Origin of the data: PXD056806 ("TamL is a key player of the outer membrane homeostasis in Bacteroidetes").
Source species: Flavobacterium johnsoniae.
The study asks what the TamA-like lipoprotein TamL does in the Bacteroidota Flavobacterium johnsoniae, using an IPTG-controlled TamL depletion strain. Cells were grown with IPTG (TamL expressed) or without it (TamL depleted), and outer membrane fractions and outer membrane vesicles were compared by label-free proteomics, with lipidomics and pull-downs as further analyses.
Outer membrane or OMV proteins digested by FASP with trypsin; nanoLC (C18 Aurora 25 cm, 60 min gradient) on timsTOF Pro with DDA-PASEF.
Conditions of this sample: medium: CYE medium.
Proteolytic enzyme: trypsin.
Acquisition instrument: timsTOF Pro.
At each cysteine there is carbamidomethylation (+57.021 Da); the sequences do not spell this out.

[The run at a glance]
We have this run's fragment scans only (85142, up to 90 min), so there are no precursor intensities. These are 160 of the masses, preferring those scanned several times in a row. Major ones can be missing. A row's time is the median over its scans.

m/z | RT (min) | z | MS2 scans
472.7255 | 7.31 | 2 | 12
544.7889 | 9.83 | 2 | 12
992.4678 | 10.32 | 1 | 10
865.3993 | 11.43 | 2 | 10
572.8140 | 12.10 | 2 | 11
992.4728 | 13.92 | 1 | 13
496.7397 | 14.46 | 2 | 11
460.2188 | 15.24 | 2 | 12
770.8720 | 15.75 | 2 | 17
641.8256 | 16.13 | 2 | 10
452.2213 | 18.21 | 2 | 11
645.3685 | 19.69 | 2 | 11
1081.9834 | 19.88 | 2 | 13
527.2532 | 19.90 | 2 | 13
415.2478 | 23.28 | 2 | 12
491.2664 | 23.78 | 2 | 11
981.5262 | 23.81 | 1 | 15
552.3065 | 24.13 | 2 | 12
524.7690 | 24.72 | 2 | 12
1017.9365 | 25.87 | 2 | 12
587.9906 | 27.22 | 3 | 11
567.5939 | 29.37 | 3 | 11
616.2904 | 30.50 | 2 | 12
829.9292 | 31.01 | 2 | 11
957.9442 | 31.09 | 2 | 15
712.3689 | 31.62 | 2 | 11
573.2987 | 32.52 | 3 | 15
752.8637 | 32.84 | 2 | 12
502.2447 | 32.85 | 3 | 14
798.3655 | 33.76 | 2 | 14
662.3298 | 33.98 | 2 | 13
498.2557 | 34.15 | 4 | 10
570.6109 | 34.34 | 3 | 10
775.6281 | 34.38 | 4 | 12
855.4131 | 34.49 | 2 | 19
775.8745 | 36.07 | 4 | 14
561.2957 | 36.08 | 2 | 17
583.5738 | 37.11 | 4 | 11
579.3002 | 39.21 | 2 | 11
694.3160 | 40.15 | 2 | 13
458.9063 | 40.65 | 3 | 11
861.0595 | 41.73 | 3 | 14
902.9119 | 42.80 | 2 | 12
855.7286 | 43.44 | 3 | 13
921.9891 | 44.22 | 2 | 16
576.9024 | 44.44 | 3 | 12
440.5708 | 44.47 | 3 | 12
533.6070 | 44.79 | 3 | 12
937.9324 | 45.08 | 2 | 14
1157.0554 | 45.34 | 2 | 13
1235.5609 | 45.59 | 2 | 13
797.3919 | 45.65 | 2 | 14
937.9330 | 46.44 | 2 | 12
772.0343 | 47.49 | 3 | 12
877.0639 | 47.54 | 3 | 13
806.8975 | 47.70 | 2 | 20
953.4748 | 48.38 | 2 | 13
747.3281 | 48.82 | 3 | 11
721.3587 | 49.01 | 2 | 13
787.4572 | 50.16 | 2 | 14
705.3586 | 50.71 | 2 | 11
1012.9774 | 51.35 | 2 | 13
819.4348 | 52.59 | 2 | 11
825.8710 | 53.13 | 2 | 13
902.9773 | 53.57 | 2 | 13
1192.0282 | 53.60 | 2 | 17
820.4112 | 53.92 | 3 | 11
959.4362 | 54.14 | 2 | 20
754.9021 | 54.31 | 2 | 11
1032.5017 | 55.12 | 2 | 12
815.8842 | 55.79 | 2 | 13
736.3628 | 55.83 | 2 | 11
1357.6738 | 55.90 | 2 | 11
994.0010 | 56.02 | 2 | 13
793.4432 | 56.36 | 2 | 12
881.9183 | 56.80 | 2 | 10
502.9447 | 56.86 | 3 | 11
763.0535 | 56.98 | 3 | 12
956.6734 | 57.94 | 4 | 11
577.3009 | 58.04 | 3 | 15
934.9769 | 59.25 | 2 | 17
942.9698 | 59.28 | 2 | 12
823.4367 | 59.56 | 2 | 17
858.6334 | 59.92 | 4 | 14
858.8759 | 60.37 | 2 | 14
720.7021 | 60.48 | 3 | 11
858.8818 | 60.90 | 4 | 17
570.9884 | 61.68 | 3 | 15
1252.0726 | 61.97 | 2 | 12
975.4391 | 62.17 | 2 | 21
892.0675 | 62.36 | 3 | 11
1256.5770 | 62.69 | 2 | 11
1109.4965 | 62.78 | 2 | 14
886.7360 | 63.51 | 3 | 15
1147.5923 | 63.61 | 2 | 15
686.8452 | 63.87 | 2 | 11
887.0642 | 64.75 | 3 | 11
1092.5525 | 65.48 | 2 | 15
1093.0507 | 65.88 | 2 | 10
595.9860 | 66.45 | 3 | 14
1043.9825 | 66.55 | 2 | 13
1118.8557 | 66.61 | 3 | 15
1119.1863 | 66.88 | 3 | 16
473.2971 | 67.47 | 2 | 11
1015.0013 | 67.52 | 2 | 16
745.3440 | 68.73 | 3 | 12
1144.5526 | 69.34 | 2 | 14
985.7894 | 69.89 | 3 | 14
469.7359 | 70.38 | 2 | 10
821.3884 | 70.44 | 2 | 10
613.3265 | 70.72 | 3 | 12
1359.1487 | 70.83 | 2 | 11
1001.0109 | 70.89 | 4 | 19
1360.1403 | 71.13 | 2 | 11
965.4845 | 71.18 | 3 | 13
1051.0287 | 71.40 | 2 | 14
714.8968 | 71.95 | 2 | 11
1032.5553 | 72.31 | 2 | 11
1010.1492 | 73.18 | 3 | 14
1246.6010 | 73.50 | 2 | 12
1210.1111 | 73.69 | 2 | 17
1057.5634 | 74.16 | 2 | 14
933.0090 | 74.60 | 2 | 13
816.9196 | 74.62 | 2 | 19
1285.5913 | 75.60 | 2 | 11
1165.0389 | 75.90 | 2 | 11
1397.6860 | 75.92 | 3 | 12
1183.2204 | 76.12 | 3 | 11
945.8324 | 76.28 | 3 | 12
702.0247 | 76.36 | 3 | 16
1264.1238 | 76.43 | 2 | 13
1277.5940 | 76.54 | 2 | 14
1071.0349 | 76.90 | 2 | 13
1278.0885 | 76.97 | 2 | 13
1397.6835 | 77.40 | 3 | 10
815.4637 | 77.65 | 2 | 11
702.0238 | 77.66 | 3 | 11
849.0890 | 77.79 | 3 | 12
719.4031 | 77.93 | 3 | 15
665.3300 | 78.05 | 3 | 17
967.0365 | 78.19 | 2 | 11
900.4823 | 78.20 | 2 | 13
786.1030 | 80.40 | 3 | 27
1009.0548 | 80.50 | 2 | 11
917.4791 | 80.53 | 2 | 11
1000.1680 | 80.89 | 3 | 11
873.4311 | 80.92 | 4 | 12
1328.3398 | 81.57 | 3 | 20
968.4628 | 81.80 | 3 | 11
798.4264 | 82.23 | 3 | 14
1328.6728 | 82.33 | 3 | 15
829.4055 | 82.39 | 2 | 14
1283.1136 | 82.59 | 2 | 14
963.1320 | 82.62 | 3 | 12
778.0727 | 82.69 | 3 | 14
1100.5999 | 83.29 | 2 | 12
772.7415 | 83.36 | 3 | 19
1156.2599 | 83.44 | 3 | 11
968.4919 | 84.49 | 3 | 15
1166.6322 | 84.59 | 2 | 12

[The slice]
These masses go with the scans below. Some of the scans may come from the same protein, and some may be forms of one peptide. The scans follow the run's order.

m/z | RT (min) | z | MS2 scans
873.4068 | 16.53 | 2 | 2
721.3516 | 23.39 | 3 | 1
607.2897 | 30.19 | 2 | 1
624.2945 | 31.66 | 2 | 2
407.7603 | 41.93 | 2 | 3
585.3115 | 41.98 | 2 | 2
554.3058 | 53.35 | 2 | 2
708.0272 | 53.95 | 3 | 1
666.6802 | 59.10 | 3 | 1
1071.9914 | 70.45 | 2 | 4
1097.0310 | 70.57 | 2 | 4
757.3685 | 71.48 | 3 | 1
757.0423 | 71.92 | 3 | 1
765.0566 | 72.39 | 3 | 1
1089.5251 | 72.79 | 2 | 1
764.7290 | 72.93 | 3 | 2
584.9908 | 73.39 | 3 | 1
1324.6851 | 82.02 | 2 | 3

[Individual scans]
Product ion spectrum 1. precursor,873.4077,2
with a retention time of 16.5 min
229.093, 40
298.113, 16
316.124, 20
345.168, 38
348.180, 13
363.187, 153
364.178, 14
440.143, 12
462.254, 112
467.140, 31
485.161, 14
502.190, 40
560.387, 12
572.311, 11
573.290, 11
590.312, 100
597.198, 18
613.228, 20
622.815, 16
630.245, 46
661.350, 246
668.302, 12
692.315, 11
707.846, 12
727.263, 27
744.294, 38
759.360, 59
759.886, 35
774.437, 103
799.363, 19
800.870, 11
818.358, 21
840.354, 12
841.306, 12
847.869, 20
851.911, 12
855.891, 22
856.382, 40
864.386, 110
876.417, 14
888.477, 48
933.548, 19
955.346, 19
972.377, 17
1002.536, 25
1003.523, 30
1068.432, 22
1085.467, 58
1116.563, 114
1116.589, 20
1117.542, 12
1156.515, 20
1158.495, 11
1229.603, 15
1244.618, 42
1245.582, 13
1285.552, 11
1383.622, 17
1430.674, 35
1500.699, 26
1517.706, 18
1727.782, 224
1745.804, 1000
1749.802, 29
Peaks accounted for:
y3	363.187
y4	462.254
y5	590.312
y6	661.350
y7	774.437
y8	888.477
y10	1116.563
y11	1244.618
y11 2+	622.815
y13	1430.674
y14	1517.706
y14 2+	759.360
b2	229.093
b3	316.124
b5	502.190
b6	630.245
b7	744.294
b9	972.377
b10	1085.467
b13	1383.622
y5-H2O	572.311
y5-NH3	573.290
y14-NH3	1500.699
b3-H2O	298.113
b5-NH3	485.161
b6-NH3	613.228
b7-NH3	727.263
b8-NH3	841.306
b9-NH3	955.346
b10-NH3	1068.432
precursor	1745.804
Rank 1: NNSGEQNNNIAQVESK
ID confidence: 99%
Source protein: Wza (wza, A5FN23)

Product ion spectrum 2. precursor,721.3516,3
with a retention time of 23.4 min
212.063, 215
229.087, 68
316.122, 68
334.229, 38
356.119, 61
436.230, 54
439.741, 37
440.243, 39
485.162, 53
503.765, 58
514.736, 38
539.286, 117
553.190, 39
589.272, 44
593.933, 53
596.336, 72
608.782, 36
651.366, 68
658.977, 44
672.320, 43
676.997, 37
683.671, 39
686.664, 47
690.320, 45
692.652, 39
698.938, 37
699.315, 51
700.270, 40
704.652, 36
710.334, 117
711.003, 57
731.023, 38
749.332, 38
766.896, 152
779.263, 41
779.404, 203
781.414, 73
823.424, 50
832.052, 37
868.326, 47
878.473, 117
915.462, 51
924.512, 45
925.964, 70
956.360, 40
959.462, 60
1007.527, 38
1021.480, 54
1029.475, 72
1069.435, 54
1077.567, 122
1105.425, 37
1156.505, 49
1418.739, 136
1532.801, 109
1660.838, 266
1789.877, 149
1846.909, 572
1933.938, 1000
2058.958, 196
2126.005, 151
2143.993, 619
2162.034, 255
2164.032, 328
Compared with scan 1, this peptide measures about 416.23 Da heavier. Shared peaks include scan 1's b3. Shifted by that mass: that scan's y3 to 779.404 (y6 here), y4 to 878.473 (y7 here), y6 to 1077.567 (y9 here), y10 to 1532.801 (y13 here), y11 to 1660.838 (y14 here).
Peaks accounted for:
y6	779.404
y7	878.473
y7 2+	439.741
y8 2+	503.765
y9	1077.567
y9 2+	539.286
y12	1418.739
y13	1532.801
y13 2+	766.896
y14	1660.838
y15	1789.877
y16	1846.909
y17	1933.938
b3	316.122
b11	1156.505
b2-NH3	212.063
b4-NH3	356.119
b5-NH3	485.162
precursor	2162.034
y7 2+ isotope	440.243
Rank 1: NNSGEQNNNIAQVESKPYR
ID confidence: 90%
Source protein: Wza (wza, A5FN23)

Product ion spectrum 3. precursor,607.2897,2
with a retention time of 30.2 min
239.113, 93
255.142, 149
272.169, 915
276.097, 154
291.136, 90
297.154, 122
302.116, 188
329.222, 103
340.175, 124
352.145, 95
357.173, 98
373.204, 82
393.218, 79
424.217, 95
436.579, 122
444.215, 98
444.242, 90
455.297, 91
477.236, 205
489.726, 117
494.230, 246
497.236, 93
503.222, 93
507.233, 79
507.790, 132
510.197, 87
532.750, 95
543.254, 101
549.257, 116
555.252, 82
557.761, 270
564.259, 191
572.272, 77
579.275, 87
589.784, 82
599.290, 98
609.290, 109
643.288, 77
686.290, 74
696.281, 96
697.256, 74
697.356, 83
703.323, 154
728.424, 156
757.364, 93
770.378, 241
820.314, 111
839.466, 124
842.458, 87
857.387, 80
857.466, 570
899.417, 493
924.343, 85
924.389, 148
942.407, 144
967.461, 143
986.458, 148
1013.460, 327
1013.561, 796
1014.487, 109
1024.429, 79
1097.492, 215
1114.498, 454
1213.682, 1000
Peaks accounted for:
y4	494.230
y6	770.378
y7	899.417
y8	1013.460
y8 2+	507.233
y9	1114.498
y9 2+	557.761
b4	444.215
y9-NH3	1097.492
b3-H2O	297.154
b6-NH3	703.323
Rank 1: VTNEYLMSEK
ID confidence: 99%
Source protein: Uncharacterized protein (SAMN05444388_10270, A0A1M5IF02)

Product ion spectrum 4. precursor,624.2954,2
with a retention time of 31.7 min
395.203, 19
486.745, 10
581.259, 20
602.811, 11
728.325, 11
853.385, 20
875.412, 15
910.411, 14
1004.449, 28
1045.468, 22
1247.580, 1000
Peaks accounted for:
y3	395.203
y5	581.259
y6	728.325
y7	875.412
y8	1004.449
b7	853.385
b8	910.411
precursor	1247.580
Rank 1: SREFFGEGYR
ID confidence: 90%
Source protein: Starch-binding associating with outer membrane (SAMN05444388_11738, A0A1M5VFK1)

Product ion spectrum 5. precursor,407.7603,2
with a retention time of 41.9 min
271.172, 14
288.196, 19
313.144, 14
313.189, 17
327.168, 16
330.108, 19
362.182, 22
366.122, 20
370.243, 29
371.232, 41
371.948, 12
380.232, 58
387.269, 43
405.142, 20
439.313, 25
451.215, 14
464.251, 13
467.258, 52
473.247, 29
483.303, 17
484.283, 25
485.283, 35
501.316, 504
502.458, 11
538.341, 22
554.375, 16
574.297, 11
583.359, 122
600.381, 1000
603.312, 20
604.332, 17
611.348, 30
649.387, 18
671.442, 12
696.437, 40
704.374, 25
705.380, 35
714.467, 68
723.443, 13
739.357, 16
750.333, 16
Peaks accounted for:
y3	387.269
y4	501.316
y5	600.381
y2-NH3	271.172
y3-NH3	370.243
y4-H2O	483.303
y4-NH3	484.283
y5-NH3	583.359
y6-NH3	696.437
int(VNV)	313.189
Rank 1: TLVNVIR
ID confidence: 95%
Source protein: Starch-binding associating with outer membrane (SAMN05444388_11738, A0A1M5VFK1)

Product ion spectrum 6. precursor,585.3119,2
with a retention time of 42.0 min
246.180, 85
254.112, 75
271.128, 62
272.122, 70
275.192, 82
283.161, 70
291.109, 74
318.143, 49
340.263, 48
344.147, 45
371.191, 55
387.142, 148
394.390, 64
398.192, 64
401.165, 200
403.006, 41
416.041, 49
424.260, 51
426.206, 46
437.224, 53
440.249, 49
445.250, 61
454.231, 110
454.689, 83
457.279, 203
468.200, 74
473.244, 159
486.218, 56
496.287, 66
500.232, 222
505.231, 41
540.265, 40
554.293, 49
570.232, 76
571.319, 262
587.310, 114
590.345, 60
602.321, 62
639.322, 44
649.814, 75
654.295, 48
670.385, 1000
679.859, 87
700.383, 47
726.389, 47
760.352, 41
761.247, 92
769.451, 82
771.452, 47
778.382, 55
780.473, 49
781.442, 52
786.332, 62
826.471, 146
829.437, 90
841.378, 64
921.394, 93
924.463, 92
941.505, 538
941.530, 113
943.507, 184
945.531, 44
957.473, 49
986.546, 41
Peaks accounted for:
y2	246.180
y4	457.279
y5	571.319
y6	670.385
y7	769.451
y8	826.471
y9	941.505
b3	344.147
b4	401.165
b5	500.232
y4-NH3	440.249
y5-NH3	554.293
y9-NH3	924.463
int(DGV)	272.122
int(DGVV)	371.191
Rank 1: DLDGVVNPNVK
ID confidence: 99%
Source protein: TonB-dependent receptor, plug (Fjoh_0118, A5FNS1)

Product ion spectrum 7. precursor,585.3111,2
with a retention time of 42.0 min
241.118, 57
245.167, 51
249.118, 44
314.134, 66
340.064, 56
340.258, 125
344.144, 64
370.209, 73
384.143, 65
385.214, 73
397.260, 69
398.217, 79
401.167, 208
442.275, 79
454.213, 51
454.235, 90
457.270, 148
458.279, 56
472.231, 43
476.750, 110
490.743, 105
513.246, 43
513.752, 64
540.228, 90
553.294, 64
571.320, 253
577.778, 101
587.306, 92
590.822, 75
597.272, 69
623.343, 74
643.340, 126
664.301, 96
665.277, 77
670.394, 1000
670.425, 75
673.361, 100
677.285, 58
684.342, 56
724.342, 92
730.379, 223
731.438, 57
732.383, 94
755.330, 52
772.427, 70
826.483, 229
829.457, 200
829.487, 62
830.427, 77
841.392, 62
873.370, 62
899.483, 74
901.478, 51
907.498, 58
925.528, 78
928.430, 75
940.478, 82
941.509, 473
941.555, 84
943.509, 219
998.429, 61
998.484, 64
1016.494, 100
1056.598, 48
The same precursor as scan 6 and at about the same time. Recurring here: scan 6's b3, b4, y4, y5, y6, y8 and y9.
Peaks accounted for:
y4	457.270
y5	571.320
y6	670.394
y8	826.483
y9	941.509
b3	344.144
b4	401.167
int(GVVN)	370.209
Rank 1: DLDGVVNPNVK
ID confidence: 99%
Source protein: TonB-dependent receptor, plug (Fjoh_0118, A5FNS1)

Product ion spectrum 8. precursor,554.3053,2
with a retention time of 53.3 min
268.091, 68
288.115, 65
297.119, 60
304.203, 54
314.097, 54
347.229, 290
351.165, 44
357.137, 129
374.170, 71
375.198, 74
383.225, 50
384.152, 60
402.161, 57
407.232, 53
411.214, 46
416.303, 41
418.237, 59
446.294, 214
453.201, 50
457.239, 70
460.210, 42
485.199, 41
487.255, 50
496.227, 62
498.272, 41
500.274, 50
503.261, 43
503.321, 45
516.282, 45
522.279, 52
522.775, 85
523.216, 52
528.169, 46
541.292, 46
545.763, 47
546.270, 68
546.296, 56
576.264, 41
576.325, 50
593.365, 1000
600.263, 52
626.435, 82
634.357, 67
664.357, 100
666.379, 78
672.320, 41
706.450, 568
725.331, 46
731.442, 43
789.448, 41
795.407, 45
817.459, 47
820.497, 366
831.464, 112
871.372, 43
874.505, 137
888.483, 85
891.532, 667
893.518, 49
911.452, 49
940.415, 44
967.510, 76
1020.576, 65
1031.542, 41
Peaks accounted for:
y3	347.229
y4	446.294
y5	593.365
y6	706.450
y7	820.497
y8	891.532
y9	1020.576
b3	288.115
b4	402.161
y8-NH3	874.505
b4-H2O	384.152
Rank 1: SEANIFVTVK
ID confidence: 99%
Source protein: Wza (wza, A5FN23)

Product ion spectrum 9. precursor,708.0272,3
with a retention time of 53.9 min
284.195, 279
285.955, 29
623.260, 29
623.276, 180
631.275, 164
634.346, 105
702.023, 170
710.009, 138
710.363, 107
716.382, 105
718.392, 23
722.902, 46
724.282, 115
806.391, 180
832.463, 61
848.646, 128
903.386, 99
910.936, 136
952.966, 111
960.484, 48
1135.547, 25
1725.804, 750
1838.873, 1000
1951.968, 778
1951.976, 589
Peaks accounted for: -
Rank 1: not identified

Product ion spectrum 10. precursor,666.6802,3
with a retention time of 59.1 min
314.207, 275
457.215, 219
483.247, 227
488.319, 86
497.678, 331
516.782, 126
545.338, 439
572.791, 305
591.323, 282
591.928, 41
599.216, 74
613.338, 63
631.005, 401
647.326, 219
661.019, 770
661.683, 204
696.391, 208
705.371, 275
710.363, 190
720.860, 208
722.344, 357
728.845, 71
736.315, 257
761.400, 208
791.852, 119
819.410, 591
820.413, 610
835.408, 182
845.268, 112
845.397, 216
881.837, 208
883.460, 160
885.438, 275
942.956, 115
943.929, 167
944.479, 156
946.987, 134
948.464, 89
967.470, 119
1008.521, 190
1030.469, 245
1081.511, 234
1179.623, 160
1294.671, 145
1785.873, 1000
Peaks accounted for:
y4	488.319
y5	545.338
y6	705.371
y7	819.410
y8	948.464
y12 2+	720.860
y15	1785.873
y16 2+	942.956
b3	314.207
b10	1179.623
b11 2+	647.326
b9-H2O 2+	516.782
y7 isotope	820.413
Rank 1: IVTLMHINQENCGTLVR
ID confidence: 99%
Source protein: Uncharacterized protein (SAMN05444388_10270, A0A1M5IF02)

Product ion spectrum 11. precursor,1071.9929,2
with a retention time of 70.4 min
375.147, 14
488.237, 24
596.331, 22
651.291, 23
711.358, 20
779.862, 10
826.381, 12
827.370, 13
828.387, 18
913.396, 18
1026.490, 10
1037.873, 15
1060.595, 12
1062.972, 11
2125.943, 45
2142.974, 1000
Peaks accounted for:
y5	596.331
y6	711.358
y7	826.381
y9	1026.490
y14 2+	828.387
b4	375.147
b5	488.237
b6	651.291
b8	913.396
precursor-H2O 2+	1062.972
precursor	2142.974
Rank 1: SESALYFDGFTVDDHGNIR
ID confidence: 90%
Source protein: Wza (wza, A5FN23)

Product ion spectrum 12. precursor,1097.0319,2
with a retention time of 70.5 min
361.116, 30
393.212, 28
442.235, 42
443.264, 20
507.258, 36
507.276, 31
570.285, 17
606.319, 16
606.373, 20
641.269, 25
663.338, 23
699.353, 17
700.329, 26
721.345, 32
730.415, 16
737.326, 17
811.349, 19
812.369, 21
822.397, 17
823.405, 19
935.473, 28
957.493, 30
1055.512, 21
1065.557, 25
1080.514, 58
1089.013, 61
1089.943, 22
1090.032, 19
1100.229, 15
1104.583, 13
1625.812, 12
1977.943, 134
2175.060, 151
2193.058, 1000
Peaks accounted for:
y3	393.212
y4	507.258
y5	606.319
y6	721.345
y7	822.397
y8	935.473
y18	1977.943
b6	570.285
b8-NH3	812.369
Rank 1: QSPTGVQMNSIDLTDVNVM(ox)K
ID confidence: 90%
Source protein: Wza (wza, A5FN23)

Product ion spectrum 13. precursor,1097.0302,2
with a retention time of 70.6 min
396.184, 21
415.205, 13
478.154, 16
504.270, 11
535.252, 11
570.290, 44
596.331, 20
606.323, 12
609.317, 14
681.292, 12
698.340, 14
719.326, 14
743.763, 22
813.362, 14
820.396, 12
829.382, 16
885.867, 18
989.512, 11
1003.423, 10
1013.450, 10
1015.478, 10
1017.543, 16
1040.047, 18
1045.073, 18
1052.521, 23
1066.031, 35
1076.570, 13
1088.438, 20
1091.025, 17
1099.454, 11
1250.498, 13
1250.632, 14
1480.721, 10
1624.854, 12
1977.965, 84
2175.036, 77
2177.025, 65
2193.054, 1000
The same precursor as scan 12 and at about the same time. The peaks in common include that scan's b6, y5 and y18.
Peaks accounted for:
y5	606.323
y11	1250.632
y18	1977.965
b6	570.290
b7	698.340
b8	829.382
b4-H2O	396.184
b10-NH3	1013.450
precursor	2193.054
Rank 1: QSPTGVQMNSIDLTDVNVM(ox)K
ID confidence: 90%
Source protein: Wza (wza, A5FN23)

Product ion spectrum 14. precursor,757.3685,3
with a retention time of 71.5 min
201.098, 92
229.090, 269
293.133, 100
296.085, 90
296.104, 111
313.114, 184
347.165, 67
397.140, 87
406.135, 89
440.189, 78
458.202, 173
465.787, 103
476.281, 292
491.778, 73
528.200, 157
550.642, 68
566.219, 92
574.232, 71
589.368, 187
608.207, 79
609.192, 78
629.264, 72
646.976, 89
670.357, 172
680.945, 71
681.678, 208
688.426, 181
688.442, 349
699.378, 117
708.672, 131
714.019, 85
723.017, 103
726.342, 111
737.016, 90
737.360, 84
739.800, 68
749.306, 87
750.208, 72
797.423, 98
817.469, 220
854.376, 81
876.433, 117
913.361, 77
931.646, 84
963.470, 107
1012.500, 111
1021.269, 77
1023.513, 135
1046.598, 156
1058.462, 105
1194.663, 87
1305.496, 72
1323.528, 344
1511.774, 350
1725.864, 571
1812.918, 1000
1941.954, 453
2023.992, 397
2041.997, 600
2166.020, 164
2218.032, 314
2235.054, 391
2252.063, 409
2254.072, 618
Peaks accounted for:
y4	476.281
y5	589.368
y6	688.442
y7	817.469
y8 2+	465.787
y11 2+	670.357
y13	1511.774
y15	1725.864
y16	1812.918
y18	2041.997
b2	229.090
b4	458.202
y14-NH3 2+	797.423
y18-H2O	2023.992
y18-H2O 2+	1012.500
b3-NH3	313.114
b4-H2O	440.189
b5-NH3	528.200
b9-H2O	913.361
b12-NH3	1323.528
a2	201.098
Rank 1: NNTQSDVN(deam)GFFDIEVISNKK
ID confidence: 85%
Not ruled out: anything else (15%)
Source protein: TonB-dependent receptor, plug (Fjoh_0118, A5FNS1)

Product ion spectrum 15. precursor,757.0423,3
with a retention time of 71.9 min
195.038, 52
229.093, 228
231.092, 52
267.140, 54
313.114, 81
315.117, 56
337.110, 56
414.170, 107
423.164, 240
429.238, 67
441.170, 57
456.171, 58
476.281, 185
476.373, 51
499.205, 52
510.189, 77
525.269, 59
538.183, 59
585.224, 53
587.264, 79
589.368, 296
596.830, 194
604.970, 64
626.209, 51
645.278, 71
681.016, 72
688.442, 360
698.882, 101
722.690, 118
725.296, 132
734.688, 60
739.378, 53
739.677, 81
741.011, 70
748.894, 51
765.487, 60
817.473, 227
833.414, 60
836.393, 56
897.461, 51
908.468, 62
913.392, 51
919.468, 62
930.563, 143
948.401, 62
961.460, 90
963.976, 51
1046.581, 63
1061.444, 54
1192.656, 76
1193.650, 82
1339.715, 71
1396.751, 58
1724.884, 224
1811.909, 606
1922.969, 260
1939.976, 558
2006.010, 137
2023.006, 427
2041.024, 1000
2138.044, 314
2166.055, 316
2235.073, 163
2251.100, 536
Against scan 14, the neutral mass is about 0.98 Da lighter. Shared peaks include that scan's b2, y4, y5, y6 and y7. Moved by the same mass: scan 14's y15 to 1724.884, y16 to 1811.909, y18 to 2041.024.
Peaks accounted for:
y4	476.281
y5	589.368
y6	688.442
y7	817.473
y8	930.563
y10	1192.656
y10 2+	596.830
y11	1339.715
y12	1396.751
y12 2+	698.882
y15	1724.884
y16	1811.909
y17	1939.976
y18	2041.024
y18 3+	681.016
b2	229.093
y16-H2O 2+	897.461
y17-NH3	1922.969
y18-H2O	2023.006
y19-NH3	2138.044
b3-NH3	313.114
b4-NH3	441.170
y10 isotope	1193.650
Rank 1: NNTQSDVNGFFDIEVISNKK
ID confidence: 99%
Source protein: TonB-dependent receptor, plug (Fjoh_0118, A5FNS1)

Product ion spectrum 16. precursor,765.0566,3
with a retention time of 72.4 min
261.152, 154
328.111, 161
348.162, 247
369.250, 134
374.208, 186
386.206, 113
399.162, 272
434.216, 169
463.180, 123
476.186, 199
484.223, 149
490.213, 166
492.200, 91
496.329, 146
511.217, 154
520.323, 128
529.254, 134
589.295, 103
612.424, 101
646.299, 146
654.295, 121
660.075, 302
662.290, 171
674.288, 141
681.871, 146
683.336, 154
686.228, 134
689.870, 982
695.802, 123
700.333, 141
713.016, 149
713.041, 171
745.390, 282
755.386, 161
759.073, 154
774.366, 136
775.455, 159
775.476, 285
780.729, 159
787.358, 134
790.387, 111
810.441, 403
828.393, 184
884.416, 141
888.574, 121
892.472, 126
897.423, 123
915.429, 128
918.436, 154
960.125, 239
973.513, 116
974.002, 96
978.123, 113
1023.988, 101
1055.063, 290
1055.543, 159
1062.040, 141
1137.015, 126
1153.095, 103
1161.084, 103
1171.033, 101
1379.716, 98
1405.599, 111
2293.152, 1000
Peaks accounted for:
y5	612.424
y6	775.476
y7	888.574
y11 2+	689.870
y13 2+	810.441
y15 2+	973.513
b3	348.162
b4	511.217
b5	674.288
b6	787.358
b7	915.429
b11	1405.599
y4-NH3	496.329
y12-NH3 2+	745.390
b7-H2O	897.423
precursor	2293.152
int(PYYYL)	700.333
int(PYYYLQ)	828.393
Rank 1: SPYYYLQPN(deam)DYIYVKPLR
ID confidence: 80%
Not ruled out: anything else (20%)
Source protein: Wza (wza, A5FN23), if the peptide is right

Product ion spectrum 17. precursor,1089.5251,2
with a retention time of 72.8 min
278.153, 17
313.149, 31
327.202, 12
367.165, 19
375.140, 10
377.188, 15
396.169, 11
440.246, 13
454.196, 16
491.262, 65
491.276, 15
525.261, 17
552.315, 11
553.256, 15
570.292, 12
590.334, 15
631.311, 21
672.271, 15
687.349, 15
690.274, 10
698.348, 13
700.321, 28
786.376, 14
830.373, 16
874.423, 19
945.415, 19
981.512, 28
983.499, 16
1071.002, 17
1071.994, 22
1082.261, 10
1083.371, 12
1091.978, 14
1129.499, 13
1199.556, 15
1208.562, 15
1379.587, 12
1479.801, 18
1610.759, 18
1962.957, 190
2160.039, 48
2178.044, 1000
Peaks accounted for:
y2	278.153
y4	491.262
y5	590.334
y18	1962.957
b3	313.149
b6	570.292
b7	698.348
y6-H2O	687.349
y16-NH3 2+	874.423
b5-NH3	454.196
b6-NH3	553.256
precursor	2178.044
Rank 1: QSPTGVQMN(deam)SIDLTDVNVMK
ID confidence: 45%
Not ruled out: QSPTGVQ(deam)MNSIDLTDVNVMK (10%); anything else (45%)
The site of the modification is ambiguous.
Source protein: Wza (wza, A5FN23), if the peptide is right

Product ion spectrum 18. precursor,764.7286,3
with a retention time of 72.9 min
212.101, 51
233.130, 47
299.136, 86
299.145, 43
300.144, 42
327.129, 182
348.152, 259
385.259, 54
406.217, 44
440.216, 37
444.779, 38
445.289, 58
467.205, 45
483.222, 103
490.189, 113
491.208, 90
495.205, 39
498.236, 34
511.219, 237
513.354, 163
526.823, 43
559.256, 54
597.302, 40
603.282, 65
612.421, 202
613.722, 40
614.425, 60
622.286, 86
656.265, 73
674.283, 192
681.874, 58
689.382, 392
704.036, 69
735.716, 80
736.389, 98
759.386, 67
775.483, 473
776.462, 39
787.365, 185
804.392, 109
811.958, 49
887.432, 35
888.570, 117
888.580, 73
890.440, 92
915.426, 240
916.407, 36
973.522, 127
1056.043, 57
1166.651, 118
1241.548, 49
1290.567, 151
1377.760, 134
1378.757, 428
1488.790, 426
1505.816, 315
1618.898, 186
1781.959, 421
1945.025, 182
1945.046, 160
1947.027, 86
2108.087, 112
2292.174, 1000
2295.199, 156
Peaks accounted for:
y3	385.259
y4	513.354
y5	612.421
y6	775.483
y7	888.570
y9	1166.651
y11	1377.760
y11 2+	689.382
y12	1505.816
y13	1618.898
y14	1781.959
y15	1945.025
y16	2108.087
y17 3+	735.716
b3	348.152
b4	511.219
b5	674.283
b6	787.365
b7	915.426
b10	1241.548
y12-NH3	1488.790
a4	483.222
a7	887.432
precursor	2292.174
int(PN)	212.101
int(PND)	327.129
int(YYL)	440.216
int(YYYL)	603.282
Rank 1: SPYYYLQPNDYIYVKPLR
ID confidence: 99%
Source protein: Wza (wza, A5FN23)

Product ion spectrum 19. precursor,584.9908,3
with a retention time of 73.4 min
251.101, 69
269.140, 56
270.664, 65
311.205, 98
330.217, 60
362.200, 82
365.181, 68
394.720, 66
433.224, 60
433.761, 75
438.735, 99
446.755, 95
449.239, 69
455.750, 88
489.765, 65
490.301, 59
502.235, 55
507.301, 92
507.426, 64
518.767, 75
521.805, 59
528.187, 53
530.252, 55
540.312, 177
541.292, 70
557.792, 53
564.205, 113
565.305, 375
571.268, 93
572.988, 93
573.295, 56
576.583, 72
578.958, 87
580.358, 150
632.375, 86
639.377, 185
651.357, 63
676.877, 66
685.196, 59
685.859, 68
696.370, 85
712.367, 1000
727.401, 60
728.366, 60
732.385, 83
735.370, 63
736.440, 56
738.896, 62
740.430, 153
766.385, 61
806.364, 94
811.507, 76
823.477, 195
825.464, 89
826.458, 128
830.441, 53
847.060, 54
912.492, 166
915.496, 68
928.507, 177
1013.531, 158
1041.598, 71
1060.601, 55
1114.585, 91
Peaks accounted for:
y3	365.181
y5	565.305
y6	712.367
y7	825.464
y8	912.492
y9	1013.531
y10	1114.585
y10 2+	557.792
b5	540.312
b5 2+	270.664
b6	639.377
b7	740.430
b9	928.507
b10	1041.598
b3-H2O	311.205
b7-NH3 2+	362.200
b8-H2O	823.477
b9-H2O 2+	455.750
int(TSIF)	449.239
Rank 1: SKLPNVTTSIFTVMSK
ID confidence: 99%
Source protein: 2-keto-4-methylthiobutyrate aminotransferase (Fjoh_0009, A5FP16)

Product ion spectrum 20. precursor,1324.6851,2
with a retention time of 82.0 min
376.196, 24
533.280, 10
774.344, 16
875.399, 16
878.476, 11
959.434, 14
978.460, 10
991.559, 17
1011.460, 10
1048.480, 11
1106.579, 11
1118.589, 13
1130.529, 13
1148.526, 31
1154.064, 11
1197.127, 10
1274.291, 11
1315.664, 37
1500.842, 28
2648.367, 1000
Peaks accounted for:
y7	878.476
y8	991.559
y9	1106.579
y13	1500.842
b8	774.344
b9	875.399
b12	1148.526
b12-H2O	1130.529
precursor-H2O 2+	1315.664
precursor	2648.367
Rank 1: IADNSAAMTTATPAIIDINYILAER
ID confidence: 90%
Source protein: Starch-binding associating with outer membrane (SAMN05444388_11738, A0A1M5VFK1)

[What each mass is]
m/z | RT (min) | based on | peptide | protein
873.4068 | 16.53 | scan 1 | NNSGEQNNNIAQVESK | wza
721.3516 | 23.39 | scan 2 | NNSGEQNNNIAQVESKPYR | wza
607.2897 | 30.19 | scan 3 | VTNEYLMSEK | Uncharacterized protein (A0A1M5IF02)
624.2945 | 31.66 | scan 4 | SREFFGEGYR | Starch-binding associating with outer membrane (A0A1M5VFK1)
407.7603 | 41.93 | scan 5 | TLVNVIR | Starch-binding associating with outer membrane (A0A1M5VFK1)
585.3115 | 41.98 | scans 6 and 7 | DLDGVVNPNVK | TonB-dependent receptor, plug (A5FNS1)
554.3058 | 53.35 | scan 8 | SEANIFVTVK | wza
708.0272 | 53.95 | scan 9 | unlabelled | -
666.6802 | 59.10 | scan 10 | IVTLMHINQENCGTLVR | Uncharacterized protein (A0A1M5IF02)
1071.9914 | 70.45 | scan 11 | SESALYFDGFTVDDHGNIR | wza
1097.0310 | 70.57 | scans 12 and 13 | QSPTGVQMNSIDLTDVNVM(ox)K | wza
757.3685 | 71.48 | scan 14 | NNTQSDVN(deam)GFFDIEVISNKK | TonB-dependent receptor, plug (A5FNS1)
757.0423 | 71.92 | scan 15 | NNTQSDVNGFFDIEVISNKK | TonB-dependent receptor, plug (A5FNS1)
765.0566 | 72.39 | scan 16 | SPYYYLQPN(deam)DYIYVKPLR (uncertain) | wza, if the peptide is right
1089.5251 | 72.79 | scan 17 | QSPTGVQMN(deam)SIDLTDVNVMK (only a guess) | wza, if the peptide is right
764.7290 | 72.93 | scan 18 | SPYYYLQPNDYIYVKPLR | wza
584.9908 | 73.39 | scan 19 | SKLPNVTTSIFTVMSK | 2-keto-4-methylthiobutyrate aminotransferase (A5FP16)
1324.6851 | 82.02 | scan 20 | IADNSAAMTTATPAIIDINYILAER | Starch-binding associating with outer membrane (A0A1M5VFK1)

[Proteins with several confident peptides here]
- Scans 1, 2, 8, 11, 12, 13 and 18: 6 peptides of Wza (wza, A5FN23). These scans cover residues 32-50, 83-101, 133-142 and 193-230 of its 263 residues. Scans 16 and 17 may belong here too.
- Scans 3 and 10: 2 peptides of Uncharacterized protein (SAMN05444388_10270, A0A1M5IF02). These scans cover residues 37-46 and 100-116 of its 188 residues.
- Scans 4, 5 and 20: 3 peptides of Starch-binding associating with outer membrane (SAMN05444388_11738, A0A1M5VFK1). These scans cover residues 521-527 and 544-578 of its 646 residues.
- Scans 6, 7, 14 and 15: 2 peptides of TonB-dependent receptor, plug (Fjoh_0118, A5FNS1). These scans cover residues 48-67 and 582-592 of its 821 residues.